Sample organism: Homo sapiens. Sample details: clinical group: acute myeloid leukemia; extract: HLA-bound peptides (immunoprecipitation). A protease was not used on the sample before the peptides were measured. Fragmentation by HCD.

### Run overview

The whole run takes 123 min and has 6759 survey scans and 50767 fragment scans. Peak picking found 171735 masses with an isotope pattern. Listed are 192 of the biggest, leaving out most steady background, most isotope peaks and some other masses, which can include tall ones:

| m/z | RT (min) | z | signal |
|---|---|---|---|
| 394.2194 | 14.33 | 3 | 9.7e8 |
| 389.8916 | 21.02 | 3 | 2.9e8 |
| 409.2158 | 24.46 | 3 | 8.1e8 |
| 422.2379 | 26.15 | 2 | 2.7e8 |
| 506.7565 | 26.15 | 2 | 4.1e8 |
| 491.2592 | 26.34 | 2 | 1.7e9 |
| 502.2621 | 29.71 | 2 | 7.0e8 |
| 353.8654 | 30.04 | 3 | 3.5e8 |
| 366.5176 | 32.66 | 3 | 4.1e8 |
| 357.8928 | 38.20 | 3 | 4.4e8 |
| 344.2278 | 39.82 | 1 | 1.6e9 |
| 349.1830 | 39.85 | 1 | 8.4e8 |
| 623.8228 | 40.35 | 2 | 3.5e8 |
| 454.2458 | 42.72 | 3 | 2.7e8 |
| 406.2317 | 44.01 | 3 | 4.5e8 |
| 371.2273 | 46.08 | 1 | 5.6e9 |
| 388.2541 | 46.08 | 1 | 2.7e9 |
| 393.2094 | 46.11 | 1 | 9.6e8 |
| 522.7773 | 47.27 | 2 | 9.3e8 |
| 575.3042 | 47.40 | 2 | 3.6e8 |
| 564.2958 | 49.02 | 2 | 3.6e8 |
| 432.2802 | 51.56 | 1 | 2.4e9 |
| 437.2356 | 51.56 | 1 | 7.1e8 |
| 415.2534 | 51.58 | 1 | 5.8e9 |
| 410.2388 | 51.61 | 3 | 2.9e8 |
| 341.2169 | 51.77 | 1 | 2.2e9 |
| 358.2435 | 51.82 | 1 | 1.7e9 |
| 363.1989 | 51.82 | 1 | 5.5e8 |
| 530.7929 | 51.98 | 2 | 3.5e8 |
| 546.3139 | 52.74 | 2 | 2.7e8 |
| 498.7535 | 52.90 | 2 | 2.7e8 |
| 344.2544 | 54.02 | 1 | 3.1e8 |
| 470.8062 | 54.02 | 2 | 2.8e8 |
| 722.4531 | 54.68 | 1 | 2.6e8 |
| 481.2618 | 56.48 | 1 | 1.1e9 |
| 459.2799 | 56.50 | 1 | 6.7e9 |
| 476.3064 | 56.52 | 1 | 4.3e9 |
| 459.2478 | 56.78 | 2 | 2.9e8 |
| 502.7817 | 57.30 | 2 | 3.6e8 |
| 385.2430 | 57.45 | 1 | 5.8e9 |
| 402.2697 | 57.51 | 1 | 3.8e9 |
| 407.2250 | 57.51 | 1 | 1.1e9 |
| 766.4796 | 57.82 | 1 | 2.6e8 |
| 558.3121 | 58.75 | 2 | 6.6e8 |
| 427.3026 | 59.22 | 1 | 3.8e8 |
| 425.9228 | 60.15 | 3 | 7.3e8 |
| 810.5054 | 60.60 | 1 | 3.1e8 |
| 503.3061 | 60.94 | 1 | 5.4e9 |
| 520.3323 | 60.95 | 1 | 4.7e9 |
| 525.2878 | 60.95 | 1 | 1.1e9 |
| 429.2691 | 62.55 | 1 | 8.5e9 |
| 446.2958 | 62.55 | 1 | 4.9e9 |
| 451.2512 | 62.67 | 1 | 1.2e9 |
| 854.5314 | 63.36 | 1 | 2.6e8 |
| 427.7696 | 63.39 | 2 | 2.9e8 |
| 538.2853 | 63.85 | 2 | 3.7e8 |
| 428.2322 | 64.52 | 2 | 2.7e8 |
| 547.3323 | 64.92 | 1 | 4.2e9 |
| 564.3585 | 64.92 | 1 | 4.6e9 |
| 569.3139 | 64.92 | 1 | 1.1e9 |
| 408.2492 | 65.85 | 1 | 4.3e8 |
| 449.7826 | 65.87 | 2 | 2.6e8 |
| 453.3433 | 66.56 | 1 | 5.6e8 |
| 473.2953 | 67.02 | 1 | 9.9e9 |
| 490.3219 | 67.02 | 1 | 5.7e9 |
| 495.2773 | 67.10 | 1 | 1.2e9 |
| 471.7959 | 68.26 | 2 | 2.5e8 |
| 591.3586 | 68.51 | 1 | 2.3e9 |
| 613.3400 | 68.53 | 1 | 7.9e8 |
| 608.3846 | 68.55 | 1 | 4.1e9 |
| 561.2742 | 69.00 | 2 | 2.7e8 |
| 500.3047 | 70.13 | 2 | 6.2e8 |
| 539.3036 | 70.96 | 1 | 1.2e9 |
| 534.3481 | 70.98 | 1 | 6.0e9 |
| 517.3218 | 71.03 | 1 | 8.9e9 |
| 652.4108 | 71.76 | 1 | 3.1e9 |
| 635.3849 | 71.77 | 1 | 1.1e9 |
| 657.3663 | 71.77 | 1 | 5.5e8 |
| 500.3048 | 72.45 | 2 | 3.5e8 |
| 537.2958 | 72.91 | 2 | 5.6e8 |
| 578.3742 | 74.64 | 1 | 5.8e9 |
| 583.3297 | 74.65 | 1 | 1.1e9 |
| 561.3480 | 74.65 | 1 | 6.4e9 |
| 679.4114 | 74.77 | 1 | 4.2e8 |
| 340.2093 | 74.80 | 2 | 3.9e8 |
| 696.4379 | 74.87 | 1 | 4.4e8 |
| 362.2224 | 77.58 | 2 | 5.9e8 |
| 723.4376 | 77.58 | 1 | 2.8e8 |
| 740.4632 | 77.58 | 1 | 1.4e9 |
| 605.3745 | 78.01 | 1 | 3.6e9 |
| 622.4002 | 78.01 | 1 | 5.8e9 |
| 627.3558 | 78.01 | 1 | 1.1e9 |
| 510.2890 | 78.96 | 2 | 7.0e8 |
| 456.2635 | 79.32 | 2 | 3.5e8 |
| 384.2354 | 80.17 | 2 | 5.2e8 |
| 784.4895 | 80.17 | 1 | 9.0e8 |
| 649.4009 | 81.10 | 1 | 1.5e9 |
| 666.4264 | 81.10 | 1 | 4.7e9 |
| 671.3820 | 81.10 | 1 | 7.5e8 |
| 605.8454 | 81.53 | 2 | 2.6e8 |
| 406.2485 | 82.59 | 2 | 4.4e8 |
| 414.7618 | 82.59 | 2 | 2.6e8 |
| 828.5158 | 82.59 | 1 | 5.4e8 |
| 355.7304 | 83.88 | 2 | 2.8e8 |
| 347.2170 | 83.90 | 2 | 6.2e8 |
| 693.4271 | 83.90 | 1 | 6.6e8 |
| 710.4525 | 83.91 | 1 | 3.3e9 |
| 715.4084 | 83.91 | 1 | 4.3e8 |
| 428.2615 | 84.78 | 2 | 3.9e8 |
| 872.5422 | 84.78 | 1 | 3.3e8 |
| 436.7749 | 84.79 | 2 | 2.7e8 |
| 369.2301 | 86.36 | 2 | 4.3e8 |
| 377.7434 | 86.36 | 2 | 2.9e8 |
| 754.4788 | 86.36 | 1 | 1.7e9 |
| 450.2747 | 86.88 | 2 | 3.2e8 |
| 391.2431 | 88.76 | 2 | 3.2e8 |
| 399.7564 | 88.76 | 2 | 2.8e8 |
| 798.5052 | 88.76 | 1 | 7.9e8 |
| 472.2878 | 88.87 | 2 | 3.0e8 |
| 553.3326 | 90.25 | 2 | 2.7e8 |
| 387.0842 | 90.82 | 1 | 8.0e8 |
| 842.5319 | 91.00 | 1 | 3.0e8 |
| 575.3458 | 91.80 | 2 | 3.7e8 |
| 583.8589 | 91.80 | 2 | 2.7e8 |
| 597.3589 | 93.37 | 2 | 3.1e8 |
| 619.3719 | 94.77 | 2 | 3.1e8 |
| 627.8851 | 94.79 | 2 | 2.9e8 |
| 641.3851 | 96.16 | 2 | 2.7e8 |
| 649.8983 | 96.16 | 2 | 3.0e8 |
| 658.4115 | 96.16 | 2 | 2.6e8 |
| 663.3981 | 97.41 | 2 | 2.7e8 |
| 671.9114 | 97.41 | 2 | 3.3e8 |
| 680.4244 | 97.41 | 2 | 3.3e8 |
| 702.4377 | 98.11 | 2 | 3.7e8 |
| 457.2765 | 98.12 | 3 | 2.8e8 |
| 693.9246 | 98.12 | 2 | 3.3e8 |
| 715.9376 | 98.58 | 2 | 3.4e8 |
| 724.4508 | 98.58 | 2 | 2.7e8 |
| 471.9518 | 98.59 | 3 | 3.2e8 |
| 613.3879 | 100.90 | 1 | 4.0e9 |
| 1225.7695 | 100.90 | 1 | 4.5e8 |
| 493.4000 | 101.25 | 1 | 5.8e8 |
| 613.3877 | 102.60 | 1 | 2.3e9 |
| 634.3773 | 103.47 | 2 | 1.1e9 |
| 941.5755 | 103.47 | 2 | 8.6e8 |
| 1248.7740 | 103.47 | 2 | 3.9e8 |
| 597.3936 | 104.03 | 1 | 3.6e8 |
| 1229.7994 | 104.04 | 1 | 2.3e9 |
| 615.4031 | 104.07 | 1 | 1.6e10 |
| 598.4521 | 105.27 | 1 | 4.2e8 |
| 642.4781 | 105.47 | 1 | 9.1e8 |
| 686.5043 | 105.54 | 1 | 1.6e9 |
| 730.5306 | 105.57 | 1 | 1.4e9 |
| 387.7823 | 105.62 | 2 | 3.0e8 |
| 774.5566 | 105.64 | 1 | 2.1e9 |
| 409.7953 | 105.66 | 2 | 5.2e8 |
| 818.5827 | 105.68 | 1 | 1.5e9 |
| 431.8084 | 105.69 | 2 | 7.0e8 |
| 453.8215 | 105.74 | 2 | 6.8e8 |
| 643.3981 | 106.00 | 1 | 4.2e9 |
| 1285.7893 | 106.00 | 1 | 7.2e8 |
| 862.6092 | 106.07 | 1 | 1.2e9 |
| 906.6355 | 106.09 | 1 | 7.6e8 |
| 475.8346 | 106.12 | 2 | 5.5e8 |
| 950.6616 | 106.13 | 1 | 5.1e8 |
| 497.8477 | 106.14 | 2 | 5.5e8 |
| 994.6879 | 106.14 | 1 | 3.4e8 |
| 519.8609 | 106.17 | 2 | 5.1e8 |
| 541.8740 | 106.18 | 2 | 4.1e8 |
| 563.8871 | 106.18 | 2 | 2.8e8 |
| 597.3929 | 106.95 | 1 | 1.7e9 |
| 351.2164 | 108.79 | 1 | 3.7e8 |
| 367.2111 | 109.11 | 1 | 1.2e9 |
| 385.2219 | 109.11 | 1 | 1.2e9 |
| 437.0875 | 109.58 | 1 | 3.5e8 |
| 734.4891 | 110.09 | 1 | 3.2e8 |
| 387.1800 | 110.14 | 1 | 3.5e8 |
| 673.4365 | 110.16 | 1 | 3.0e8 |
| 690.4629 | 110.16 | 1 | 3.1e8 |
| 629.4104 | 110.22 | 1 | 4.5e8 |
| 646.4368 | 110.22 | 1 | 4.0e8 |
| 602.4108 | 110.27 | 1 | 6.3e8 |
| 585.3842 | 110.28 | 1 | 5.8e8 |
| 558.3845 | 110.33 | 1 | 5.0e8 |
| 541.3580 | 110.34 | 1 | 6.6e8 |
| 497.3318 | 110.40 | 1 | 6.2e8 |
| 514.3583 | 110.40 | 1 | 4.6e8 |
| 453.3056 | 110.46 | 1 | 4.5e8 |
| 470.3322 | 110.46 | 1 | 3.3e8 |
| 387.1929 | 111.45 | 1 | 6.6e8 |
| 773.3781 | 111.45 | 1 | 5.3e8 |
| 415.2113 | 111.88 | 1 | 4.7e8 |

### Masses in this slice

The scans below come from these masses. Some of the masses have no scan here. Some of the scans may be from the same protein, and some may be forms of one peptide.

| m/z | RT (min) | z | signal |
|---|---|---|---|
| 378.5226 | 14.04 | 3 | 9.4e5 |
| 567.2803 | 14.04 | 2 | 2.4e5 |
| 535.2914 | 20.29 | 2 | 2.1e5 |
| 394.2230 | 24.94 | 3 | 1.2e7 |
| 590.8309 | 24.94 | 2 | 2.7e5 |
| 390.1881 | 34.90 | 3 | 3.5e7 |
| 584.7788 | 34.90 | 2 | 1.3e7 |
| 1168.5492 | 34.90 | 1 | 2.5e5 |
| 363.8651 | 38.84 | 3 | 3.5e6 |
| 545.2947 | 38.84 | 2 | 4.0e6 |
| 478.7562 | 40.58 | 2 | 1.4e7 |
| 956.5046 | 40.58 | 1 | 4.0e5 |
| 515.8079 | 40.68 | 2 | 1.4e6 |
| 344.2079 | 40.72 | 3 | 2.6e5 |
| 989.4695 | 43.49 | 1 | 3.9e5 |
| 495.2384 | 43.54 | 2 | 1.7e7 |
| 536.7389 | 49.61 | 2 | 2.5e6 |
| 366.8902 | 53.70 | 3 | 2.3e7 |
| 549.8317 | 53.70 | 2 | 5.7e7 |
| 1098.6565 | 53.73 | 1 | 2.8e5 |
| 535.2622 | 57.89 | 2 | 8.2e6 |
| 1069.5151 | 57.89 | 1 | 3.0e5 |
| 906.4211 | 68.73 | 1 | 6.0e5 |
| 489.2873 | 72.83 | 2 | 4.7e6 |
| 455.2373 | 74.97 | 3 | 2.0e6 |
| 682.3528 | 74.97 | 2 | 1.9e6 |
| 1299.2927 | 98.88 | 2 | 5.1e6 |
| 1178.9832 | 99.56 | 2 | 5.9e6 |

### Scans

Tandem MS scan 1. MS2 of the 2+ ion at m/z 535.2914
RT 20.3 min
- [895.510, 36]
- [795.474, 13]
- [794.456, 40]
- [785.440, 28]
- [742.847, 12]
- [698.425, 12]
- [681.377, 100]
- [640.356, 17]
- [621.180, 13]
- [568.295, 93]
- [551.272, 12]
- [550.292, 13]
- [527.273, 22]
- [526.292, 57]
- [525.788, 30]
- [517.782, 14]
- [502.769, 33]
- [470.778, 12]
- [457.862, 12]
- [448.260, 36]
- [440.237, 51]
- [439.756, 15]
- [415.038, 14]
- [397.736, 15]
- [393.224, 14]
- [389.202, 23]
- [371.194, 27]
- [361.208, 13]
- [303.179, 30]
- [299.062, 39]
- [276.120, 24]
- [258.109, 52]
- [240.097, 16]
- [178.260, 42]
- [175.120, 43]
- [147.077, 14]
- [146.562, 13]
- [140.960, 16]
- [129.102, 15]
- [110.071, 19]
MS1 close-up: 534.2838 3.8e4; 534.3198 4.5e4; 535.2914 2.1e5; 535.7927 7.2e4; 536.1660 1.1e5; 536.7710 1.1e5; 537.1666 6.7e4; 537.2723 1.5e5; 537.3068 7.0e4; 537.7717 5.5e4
Matches: {"SSTLIQHQR": "65%", "SSTLLQHQR": "35%"}
Marked peaks (best match): H immonium (110.071), a2 (147.077), y1 (175.120), b3-H2O (258.109), b3 (276.120), y2 (303.179), a4 (361.208), b4-H2O (371.194), b4 (389.202), y6++ (397.736), y3 (440.237), y7++ (448.260), p-H2O++ (526.292), y4-NH3 (551.272), y4 (568.295), y5 (681.377), y6 (794.456), y7 (895.510)

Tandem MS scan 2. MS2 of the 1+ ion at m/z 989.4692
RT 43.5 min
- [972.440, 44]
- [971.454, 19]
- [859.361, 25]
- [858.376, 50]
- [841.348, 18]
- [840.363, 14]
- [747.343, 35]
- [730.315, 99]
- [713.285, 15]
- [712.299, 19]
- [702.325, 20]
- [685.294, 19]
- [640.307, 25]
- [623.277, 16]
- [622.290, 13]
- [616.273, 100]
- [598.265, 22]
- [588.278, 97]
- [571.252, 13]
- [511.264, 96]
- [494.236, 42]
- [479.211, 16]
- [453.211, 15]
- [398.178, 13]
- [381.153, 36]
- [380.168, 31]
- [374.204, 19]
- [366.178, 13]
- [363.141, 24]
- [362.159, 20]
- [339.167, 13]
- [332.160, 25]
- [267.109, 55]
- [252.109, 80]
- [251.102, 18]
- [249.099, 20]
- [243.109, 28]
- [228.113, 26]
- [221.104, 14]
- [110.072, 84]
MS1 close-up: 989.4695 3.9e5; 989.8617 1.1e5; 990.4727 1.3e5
Matches: {"YSVEHNQL": "99%"}
Marked peaks: H immonium (110.072), int NQ (243.109), int EH-H2O (249.099), b2 (251.102), int HN (252.109), int EH (267.109), int EHN-H2O (363.141), int VEH (366.178), y3 (374.204), int HNQ (380.168), int EHN (381.153), int SVEH (453.211), b4 (479.211), y4-NH3 (494.236), y4 (511.264), a5 (588.278), b5-H2O (598.265), b5 (616.273), y5-H2O (622.290), y5-NH3 (623.277), y5 (640.307), a6 (702.325), b6-H2O (712.299), b6-NH3 (713.285), b6 (730.315), b7-H2O (840.363), b7-NH3 (841.348), b7 (858.376), p-H2O (971.454), p-NH3 (972.440)

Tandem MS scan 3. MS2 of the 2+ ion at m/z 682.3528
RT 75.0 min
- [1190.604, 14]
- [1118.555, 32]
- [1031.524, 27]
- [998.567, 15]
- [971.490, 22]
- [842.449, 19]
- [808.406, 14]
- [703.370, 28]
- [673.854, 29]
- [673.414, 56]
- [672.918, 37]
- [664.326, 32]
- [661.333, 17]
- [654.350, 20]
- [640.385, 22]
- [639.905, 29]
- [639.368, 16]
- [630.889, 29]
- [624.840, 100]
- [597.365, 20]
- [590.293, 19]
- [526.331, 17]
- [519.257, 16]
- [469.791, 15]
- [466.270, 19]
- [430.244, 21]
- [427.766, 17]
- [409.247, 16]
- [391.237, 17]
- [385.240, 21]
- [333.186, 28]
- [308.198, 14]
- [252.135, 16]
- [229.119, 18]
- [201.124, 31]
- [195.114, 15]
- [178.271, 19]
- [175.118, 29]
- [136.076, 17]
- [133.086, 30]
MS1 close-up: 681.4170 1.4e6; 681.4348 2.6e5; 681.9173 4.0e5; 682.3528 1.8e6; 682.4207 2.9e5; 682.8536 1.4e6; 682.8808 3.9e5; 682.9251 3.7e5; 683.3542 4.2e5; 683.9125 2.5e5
Matches: {"DIFERIAGEASR": "99%"}
Marked peaks: y1 (175.118), a2 (201.124), b2 (229.119), y3 (333.186), y8++ (430.244), y5 (519.257), y6 (590.293), y11++ (624.840), b5 (661.333), y7 (703.370), y8-NH3 (842.449), y9-NH3 (971.490), b9 (1031.524), y10-NH3 (1118.555)

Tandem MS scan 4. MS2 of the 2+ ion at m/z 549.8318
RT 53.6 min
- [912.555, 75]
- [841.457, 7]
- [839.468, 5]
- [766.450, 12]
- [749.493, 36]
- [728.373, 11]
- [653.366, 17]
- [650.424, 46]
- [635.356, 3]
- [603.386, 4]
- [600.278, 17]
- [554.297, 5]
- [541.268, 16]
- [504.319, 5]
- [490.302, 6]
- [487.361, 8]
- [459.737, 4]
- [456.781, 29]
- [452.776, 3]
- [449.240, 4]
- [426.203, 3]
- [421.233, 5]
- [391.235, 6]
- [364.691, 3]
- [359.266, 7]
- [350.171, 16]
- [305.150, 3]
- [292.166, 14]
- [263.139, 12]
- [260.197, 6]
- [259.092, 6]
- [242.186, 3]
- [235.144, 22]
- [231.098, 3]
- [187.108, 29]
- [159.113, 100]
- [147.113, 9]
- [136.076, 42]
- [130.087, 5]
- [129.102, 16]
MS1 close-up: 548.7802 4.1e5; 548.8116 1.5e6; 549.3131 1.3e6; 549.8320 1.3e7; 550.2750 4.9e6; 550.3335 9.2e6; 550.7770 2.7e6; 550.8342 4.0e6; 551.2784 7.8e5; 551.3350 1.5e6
Matches: {"SVYVYKVLK": "99%"}
Marked peaks: y1-H2O (129.102), y1-NH3 (130.087), Y immonium (136.076), y1 (147.113), a2 (159.113), b2 (187.108), int VY-CO (235.144), y2-H2O (242.186), y2 (260.197), int VY (263.139), int YK (292.166), b3 (350.171), y3 (359.266), int VYK (391.235), int YVY (426.203), b4 (449.240), y7++ (456.781), y4 (487.361), int VYKV (490.302), int YKVL (504.319), int YVYK (554.297), y5 (650.424), y6 (749.493), b7 (839.468), y7 (912.555)

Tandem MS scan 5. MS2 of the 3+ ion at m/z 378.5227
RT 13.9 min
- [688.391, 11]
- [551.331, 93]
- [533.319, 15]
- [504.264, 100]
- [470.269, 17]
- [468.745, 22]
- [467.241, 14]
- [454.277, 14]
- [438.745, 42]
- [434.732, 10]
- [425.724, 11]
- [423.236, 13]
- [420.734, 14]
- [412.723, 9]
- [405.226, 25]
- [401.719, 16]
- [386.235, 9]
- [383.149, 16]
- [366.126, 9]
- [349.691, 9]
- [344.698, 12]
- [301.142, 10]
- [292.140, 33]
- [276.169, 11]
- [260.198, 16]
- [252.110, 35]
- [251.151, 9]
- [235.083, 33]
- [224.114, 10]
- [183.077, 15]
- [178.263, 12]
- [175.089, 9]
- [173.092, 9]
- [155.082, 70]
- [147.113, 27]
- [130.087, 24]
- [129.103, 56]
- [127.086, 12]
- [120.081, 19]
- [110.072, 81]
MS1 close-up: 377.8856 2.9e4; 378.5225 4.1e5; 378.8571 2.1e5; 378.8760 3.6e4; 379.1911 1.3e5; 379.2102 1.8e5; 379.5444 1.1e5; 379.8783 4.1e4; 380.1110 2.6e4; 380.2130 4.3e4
Matches: {"EAMNHPGHLK": "99%"}
Marked peaks: H immonium (110.072), y1-H2O (129.103), y1-NH3 (130.087), y1 (147.113), a2 (173.092), b2-H2O (183.077), y2 (260.198), y5++ (276.169), int HPG (292.140), y6++ (344.698), int MNH (383.149), y7++ (401.719), int PGHL (405.226), y4 (454.277), y8++ (467.241), y5 (551.331), y6 (688.391)

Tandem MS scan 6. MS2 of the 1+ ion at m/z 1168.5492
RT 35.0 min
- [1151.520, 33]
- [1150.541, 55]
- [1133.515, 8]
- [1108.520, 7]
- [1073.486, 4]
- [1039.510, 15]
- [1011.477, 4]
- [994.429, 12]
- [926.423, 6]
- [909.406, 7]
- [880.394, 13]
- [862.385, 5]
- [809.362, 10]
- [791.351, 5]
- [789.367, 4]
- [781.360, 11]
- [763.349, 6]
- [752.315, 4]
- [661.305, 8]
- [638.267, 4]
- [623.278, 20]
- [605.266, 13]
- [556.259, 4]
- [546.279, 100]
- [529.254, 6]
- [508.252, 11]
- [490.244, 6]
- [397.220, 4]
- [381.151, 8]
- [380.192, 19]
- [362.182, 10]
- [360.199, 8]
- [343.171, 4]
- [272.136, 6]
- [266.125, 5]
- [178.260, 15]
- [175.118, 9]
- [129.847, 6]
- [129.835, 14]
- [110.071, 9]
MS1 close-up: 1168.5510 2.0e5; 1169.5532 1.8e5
Matches: {"EIHQDWANR": "99%"}
Marked peaks: H immonium (110.071), y1 (175.118), int HQ (266.125), y3 (360.199), b3 (380.192), int HQD (381.151), b4-H2O (490.244), b4 (508.252), y4-NH3 (529.254), y4 (546.279), b5-H2O (605.266), b5 (623.278), y5 (661.305), a6 (781.360), y6 (789.367), b6-H2O (791.351), b6 (809.362), b7-H2O (862.385), b7 (880.394), y7-NH3 (909.406), y7 (926.423), b8 (994.429), y8 (1039.510), p-H2O (1150.541), p-NH3 (1151.520)

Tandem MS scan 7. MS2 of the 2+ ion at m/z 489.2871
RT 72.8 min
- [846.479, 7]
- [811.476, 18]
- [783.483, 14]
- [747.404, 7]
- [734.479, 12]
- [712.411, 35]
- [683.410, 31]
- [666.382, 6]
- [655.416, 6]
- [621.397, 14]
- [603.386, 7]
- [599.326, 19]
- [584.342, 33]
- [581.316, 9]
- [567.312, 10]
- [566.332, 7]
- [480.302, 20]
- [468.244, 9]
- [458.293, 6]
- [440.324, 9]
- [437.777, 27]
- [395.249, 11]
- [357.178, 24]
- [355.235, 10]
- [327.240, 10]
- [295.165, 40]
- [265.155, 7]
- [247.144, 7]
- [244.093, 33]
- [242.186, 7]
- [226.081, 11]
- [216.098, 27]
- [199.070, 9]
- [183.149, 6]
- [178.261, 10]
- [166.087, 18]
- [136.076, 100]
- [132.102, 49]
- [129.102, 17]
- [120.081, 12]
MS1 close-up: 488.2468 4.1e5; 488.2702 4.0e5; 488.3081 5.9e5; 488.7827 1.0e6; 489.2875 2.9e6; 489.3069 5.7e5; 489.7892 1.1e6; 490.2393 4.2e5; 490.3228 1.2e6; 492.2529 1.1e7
Matches: {"NEIKVVYL": "99%"}
Marked peaks: y1 (132.102), Y immonium (136.076), a2 (216.098), b2-H2O (226.081), int IK (242.186), b2 (244.093), y2 (295.165), int KVV (327.240), b3 (357.178), int IKVV (440.324), b4-NH3 (468.244), b5-H2O (566.332), b5-NH3 (567.312), b5 (584.342), y5 (621.397), a6 (655.416), b6-NH3 (666.382), b6 (683.410), y6 (734.479), b7 (846.479)

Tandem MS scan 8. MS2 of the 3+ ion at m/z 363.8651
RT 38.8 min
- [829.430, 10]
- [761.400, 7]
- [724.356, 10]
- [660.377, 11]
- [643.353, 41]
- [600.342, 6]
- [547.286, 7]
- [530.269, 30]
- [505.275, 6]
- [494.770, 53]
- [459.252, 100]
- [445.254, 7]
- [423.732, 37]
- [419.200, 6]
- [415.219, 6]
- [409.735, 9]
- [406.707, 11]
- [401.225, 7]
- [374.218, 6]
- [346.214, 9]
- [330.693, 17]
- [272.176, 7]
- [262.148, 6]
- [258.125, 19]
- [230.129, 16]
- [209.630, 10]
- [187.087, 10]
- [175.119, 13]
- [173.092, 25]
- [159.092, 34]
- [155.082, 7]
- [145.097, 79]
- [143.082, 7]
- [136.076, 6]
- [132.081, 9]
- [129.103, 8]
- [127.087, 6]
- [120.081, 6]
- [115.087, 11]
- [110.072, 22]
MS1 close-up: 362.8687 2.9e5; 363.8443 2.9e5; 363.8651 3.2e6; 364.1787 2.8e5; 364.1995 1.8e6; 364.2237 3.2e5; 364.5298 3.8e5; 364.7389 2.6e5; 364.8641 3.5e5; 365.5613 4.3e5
Matches: {"TAAWIERSR": "99%"}
Marked peaks: int AA-CO (115.087), int AA (143.082), a2 (145.097), b2-H2O (155.082), W immonium (159.092), b2 (173.092), y1 (175.119), y3++ (209.630), int AW-CO (230.129), int AW (258.125), y2 (262.148), y5++ (330.693), y3-NH3 (401.225), y6-NH3++ (415.219), y6++ (423.732), y7++ (459.252), y8++ (494.770), y4-NH3 (530.269), y5-NH3 (643.353), y5 (660.377), y6-NH3 (829.430)

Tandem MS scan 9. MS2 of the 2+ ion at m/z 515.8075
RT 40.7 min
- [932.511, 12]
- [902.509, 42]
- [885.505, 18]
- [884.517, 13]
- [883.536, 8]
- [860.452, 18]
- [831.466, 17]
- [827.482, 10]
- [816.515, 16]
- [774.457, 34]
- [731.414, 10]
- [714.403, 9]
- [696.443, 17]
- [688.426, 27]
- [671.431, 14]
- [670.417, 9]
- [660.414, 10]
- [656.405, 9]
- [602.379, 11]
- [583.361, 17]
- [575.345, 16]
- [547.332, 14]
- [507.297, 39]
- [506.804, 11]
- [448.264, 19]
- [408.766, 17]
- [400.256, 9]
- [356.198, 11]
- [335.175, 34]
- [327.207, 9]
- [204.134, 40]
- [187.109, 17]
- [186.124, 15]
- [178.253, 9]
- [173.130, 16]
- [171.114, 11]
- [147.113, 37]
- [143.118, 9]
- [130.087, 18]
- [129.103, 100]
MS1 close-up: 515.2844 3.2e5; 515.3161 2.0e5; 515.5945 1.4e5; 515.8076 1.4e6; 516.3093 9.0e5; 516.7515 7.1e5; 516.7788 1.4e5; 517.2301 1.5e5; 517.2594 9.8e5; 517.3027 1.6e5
Matches: {"KQNLVIMGK": "99%"}
Marked peaks: y1-H2O (129.103), y1-NH3 (130.087), y1 (147.113), y2-H2O (186.124), y2-NH3 (187.109), y2 (204.134), y3 (335.175), y4 (448.264), p-H2O++ (506.804), p-NH3++ (507.297), y5 (547.332), b5 (583.361), y6 (660.414), b6 (696.443), y7 (774.457), b7 (827.482), b8 (884.517), y8 (902.509)

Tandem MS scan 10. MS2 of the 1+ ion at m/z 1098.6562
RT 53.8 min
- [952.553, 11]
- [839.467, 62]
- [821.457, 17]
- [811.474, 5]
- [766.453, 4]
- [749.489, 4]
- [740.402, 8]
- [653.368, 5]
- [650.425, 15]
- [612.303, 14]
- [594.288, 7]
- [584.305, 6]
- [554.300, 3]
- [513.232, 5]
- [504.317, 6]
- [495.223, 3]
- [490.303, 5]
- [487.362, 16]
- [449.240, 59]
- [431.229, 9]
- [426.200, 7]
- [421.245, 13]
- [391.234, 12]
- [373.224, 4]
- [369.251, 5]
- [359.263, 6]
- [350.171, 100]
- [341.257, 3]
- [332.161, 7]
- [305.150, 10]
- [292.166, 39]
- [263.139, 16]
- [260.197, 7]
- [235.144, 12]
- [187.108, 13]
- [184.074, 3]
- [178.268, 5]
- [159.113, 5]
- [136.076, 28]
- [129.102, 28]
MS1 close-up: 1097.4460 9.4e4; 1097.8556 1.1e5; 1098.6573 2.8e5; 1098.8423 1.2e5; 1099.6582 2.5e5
The same neutral mass as scan 4, at another charge and at about the same time. Recurring here: scan 4's b3, b4, b7, y2, y3, y4, y5 and y6.
Matches: {"SVYVYKVLK": "99%"}
Marked peaks: y1-H2O (129.102), Y immonium (136.076), a2 (159.113), b2 (187.108), int VY-CO (235.144), y2 (260.197), int VY (263.139), int YK (292.166), y3-H2O (341.257), b3 (350.171), y3 (359.263), int VYK (391.234), a4 (421.245), int YVY (426.200), b4-H2O (431.229), b4 (449.240), y4 (487.362), int VYKV (490.303), int YKVL (504.317), int YVYK (554.300), a5 (584.305), b5-H2O (594.288), b5 (612.303), y5 (650.425), b6 (740.402), y6 (749.489), a7 (811.474), b7-H2O (821.457), b7 (839.467), b8 (952.553)

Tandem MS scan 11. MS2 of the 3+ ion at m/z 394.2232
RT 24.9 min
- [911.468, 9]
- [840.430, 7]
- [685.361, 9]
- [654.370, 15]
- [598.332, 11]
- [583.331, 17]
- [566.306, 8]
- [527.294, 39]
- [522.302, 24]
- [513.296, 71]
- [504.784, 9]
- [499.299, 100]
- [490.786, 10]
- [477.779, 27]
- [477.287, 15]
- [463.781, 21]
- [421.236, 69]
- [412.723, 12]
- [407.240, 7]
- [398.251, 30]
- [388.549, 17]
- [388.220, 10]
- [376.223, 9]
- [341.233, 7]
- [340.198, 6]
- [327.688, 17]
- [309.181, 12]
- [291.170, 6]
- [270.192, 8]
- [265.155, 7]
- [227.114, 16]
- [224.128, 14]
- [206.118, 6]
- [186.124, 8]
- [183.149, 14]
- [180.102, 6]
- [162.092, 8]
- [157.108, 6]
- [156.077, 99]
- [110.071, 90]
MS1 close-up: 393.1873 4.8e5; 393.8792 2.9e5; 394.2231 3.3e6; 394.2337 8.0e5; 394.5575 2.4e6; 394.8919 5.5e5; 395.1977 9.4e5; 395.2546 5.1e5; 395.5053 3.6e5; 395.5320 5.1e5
Matches: {"RIAGEASRLAH": "99%"}
Marked peaks: H immonium (110.071), y1 (156.077), y2 (227.114), b2 (270.192), y6++ (327.688), y3 (340.198), b3 (341.233), p-H2O+++ (388.220), p-NH3+++ (388.549), b4 (398.251), b8-NH3++ (412.723), b8++ (421.236), b9++ (477.779), a5 (499.299), b10-NH3++ (504.784), b10++ (513.296), b5 (527.294), y5-NH3 (566.306), y5 (583.331), b6 (598.332), y6 (654.370), b7 (685.361), y8 (840.430), y9 (911.468)

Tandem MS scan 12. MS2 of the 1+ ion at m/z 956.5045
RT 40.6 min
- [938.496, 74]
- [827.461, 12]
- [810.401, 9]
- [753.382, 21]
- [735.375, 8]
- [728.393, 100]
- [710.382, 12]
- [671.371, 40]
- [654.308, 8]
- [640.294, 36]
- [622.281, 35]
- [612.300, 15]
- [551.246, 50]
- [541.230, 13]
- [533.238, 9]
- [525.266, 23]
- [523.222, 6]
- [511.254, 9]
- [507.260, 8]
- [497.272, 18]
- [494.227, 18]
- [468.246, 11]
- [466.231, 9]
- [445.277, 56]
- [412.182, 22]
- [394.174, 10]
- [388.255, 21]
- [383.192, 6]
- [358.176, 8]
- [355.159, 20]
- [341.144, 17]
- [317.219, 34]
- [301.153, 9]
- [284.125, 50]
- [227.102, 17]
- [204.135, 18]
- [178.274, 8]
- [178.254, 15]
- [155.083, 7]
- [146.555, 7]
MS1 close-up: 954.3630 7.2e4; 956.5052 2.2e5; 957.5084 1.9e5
Matches: {"EVGPEGALGK": "99%"}
Marked peaks: int GP (155.083), y2 (204.135), int PE (227.102), int GPE (284.125), y3 (317.219), int GPEG (341.144), int PEGA (355.159), b4 (383.192), y4 (388.255), y5 (445.277), int PEGAL (468.246), b5-H2O (494.227), int PEGALG (525.266), b6-H2O (551.246), a7 (612.300), b7-H2O (622.281), b7 (640.294), y7 (671.371), y8-H2O (710.382), y8 (728.393), b8 (753.382), b9 (810.401), y9 (827.461), p-H2O (938.496)

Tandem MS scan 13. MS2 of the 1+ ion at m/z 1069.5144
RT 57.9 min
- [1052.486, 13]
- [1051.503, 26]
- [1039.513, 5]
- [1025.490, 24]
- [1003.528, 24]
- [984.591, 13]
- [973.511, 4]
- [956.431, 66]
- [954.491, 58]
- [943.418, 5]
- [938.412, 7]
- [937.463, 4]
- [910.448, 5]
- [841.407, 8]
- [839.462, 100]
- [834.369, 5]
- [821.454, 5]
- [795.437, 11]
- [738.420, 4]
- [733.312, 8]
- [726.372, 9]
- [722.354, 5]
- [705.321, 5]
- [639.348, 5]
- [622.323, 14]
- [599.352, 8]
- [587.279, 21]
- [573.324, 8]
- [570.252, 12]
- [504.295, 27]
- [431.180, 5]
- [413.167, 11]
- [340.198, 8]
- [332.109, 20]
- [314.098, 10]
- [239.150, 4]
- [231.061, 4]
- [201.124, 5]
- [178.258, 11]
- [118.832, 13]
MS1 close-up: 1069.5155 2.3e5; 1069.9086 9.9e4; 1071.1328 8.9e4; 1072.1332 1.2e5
Matches: {"DDTVRYTSL": "99%"}
Marked peaks: y2-H2O (201.124), b2 (231.061), b3 (332.109), b4-H2O (413.167), b4 (431.180), b5-NH3 (570.252), b5 (587.279), y5-NH3 (622.323), y5 (639.348), b6-NH3 (733.312), y6 (738.420), y7-H2O (821.454), b7-NH3 (834.369), y7 (839.462), y8-NH3 (937.463), y8 (954.491), p-H2O (1051.503), p-NH3 (1052.486)

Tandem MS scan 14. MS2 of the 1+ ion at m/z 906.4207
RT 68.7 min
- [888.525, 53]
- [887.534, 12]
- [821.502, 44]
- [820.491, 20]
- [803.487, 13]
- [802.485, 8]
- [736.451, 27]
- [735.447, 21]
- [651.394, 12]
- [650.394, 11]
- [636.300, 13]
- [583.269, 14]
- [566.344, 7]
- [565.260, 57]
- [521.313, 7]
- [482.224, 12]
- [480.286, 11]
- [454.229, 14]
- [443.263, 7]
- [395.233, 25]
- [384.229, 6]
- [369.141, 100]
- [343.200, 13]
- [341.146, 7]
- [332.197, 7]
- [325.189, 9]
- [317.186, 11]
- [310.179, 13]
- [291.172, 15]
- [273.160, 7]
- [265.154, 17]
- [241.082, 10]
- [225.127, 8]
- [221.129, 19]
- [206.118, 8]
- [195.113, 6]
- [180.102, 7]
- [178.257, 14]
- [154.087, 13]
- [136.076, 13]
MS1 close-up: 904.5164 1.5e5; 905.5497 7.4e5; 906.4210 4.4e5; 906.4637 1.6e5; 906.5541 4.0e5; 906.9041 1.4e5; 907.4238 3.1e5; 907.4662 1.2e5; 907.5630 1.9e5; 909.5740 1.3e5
Matches: {"(pyro)-QEQITAAY": "65%", "(pyro)-QEQLTAAY": "35%"}
Marked peaks (best match): Y immonium (136.076), b2 (241.082), int QIT-H2O (325.189), a3 (341.146), int QIT (343.200), b3 (369.141), a4 (454.229), b4 (482.224), b5-H2O (565.260), b5 (583.269), b6-H2O (636.300)

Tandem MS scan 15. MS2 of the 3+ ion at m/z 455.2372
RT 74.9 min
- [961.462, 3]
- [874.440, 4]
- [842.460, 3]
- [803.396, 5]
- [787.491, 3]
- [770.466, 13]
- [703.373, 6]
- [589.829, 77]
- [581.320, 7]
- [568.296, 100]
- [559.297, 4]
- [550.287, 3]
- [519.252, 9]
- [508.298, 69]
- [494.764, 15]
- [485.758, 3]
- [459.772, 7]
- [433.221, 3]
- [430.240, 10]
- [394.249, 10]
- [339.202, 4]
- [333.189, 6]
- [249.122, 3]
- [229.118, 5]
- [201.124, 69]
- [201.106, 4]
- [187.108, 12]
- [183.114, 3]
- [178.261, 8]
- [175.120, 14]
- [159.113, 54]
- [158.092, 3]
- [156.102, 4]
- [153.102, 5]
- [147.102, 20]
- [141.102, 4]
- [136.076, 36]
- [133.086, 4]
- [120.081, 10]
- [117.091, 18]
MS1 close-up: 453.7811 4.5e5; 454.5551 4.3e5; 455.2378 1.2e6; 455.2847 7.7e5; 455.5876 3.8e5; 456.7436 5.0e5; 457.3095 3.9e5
Same neutral mass as scan 3, at another charge and at about the same time. The peaks in common include scan 3's b2, y1, y3, y5, y7 and y8++.
Matches: {"DIFERIAGEASR": "99%"}
Marked peaks: F immonium (120.081), y1-NH3 (158.092), y1 (175.120), a2 (201.124), b2 (229.118), y3 (333.189), y8++ (430.240), int FER (433.221), y9-H2O++ (485.758), y9++ (494.764), y5 (519.252), y10-H2O++ (559.297), y10++ (568.296), y7 (703.373)

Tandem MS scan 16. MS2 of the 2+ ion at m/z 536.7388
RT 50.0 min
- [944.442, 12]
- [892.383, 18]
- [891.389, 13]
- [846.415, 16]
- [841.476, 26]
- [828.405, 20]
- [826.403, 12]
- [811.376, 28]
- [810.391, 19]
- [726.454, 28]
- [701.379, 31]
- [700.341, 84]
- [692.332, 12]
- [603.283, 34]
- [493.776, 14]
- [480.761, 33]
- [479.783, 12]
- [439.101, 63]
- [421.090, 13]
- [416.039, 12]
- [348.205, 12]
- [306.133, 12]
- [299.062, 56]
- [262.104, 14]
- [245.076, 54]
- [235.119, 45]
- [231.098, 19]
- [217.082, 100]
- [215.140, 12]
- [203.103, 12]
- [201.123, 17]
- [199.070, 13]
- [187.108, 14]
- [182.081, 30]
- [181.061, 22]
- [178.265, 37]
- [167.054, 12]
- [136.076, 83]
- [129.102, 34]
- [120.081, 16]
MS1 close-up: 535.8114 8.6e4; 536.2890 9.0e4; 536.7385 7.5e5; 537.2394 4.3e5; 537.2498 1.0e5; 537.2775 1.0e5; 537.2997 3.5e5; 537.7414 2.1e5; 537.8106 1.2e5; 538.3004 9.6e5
Matches: {"DEQPHIGNY": "99%"}
Marked peaks: Y immonium (136.076), y1 (182.081), a2 (217.082), int PH (235.119), b2 (245.076), int PHI (348.205), y5 (603.283), y6 (700.341), y7-NH3 (811.376), y7 (828.405), b8 (891.389)

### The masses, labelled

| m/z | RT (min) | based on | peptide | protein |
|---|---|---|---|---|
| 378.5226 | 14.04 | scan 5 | EAMNHPGHLK | DHFR |
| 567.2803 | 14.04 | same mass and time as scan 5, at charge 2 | EAMNHPGHLK | DHFR |
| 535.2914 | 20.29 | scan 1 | SSTLIQHQR (I or L uncertain) | ZNF768 (or a close relative) |
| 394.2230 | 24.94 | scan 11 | RIAGEASRLAH | H2BC9 (or a close relative) |
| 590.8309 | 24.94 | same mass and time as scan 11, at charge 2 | RIAGEASRLAH | H2BC9 (or a close relative) |
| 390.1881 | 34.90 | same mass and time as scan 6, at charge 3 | EIHQDWANR | BRK1 |
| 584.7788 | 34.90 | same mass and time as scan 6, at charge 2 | EIHQDWANR | BRK1 |
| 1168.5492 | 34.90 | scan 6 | EIHQDWANR | BRK1 |
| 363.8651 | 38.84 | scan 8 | TAAWIERSR | SART1 |
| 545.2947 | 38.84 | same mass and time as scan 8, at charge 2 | TAAWIERSR | SART1 |
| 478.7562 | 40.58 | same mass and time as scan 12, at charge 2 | EVGPEGALGK | RILPL2 |
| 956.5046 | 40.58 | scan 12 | EVGPEGALGK | RILPL2 |
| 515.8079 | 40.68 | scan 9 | KQNLVIMGK | DHFR |
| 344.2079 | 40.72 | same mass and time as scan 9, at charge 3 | KQNLVIMGK | DHFR |
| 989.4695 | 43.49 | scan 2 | YSVEHNQL | PRRC2C |
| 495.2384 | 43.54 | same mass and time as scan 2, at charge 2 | YSVEHNQL | PRRC2C |
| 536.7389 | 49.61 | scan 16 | DEQPHIGNY | MARK2 (or a close relative) |
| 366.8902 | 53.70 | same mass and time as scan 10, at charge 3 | SVYVYKVLK | H2BC9 (or a close relative) |
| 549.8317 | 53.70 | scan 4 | SVYVYKVLK | H2BC9 (or a close relative) |
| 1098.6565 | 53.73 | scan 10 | SVYVYKVLK | H2BC9 (or a close relative) |
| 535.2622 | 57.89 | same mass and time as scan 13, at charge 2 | DDTVRYTSL | WDR1 |
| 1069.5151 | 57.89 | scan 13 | DDTVRYTSL | WDR1 |
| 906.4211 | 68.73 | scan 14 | (pyro)-QEQITAAY (I or L uncertain) | PRRC2C (or a close relative) |
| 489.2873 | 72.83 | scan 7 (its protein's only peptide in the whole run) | NEIKVVYL | RPL12 (rests on one peptide) |
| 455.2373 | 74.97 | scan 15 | DIFERIAGEASR | H2BC9 (or a close relative) |
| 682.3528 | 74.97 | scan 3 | DIFERIAGEASR | H2BC9 (or a close relative) |
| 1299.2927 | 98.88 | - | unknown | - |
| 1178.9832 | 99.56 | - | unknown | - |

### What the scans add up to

- Scans 2 and 14: 2 peptides of Protein PRRC2C (PRRC2C, Q9Y520). These scans cover residues 840-854 of its 2896 residues. 1 of the peptides could also come from a close relative.
- Scans 3, 4, 10, 11 and 15: 3 peptides of Histone H2B type 1-H (H2BC9, Q93079). These scans cover residues 39-47 and 69-83 of its 126 residues. Each could also come from a close relative.
- Scans 5 and 9: 2 peptides of Dihydrofolate reductase (DHFR, P00374). These scans cover residues 47-55 and 124-133 of its 187 residues.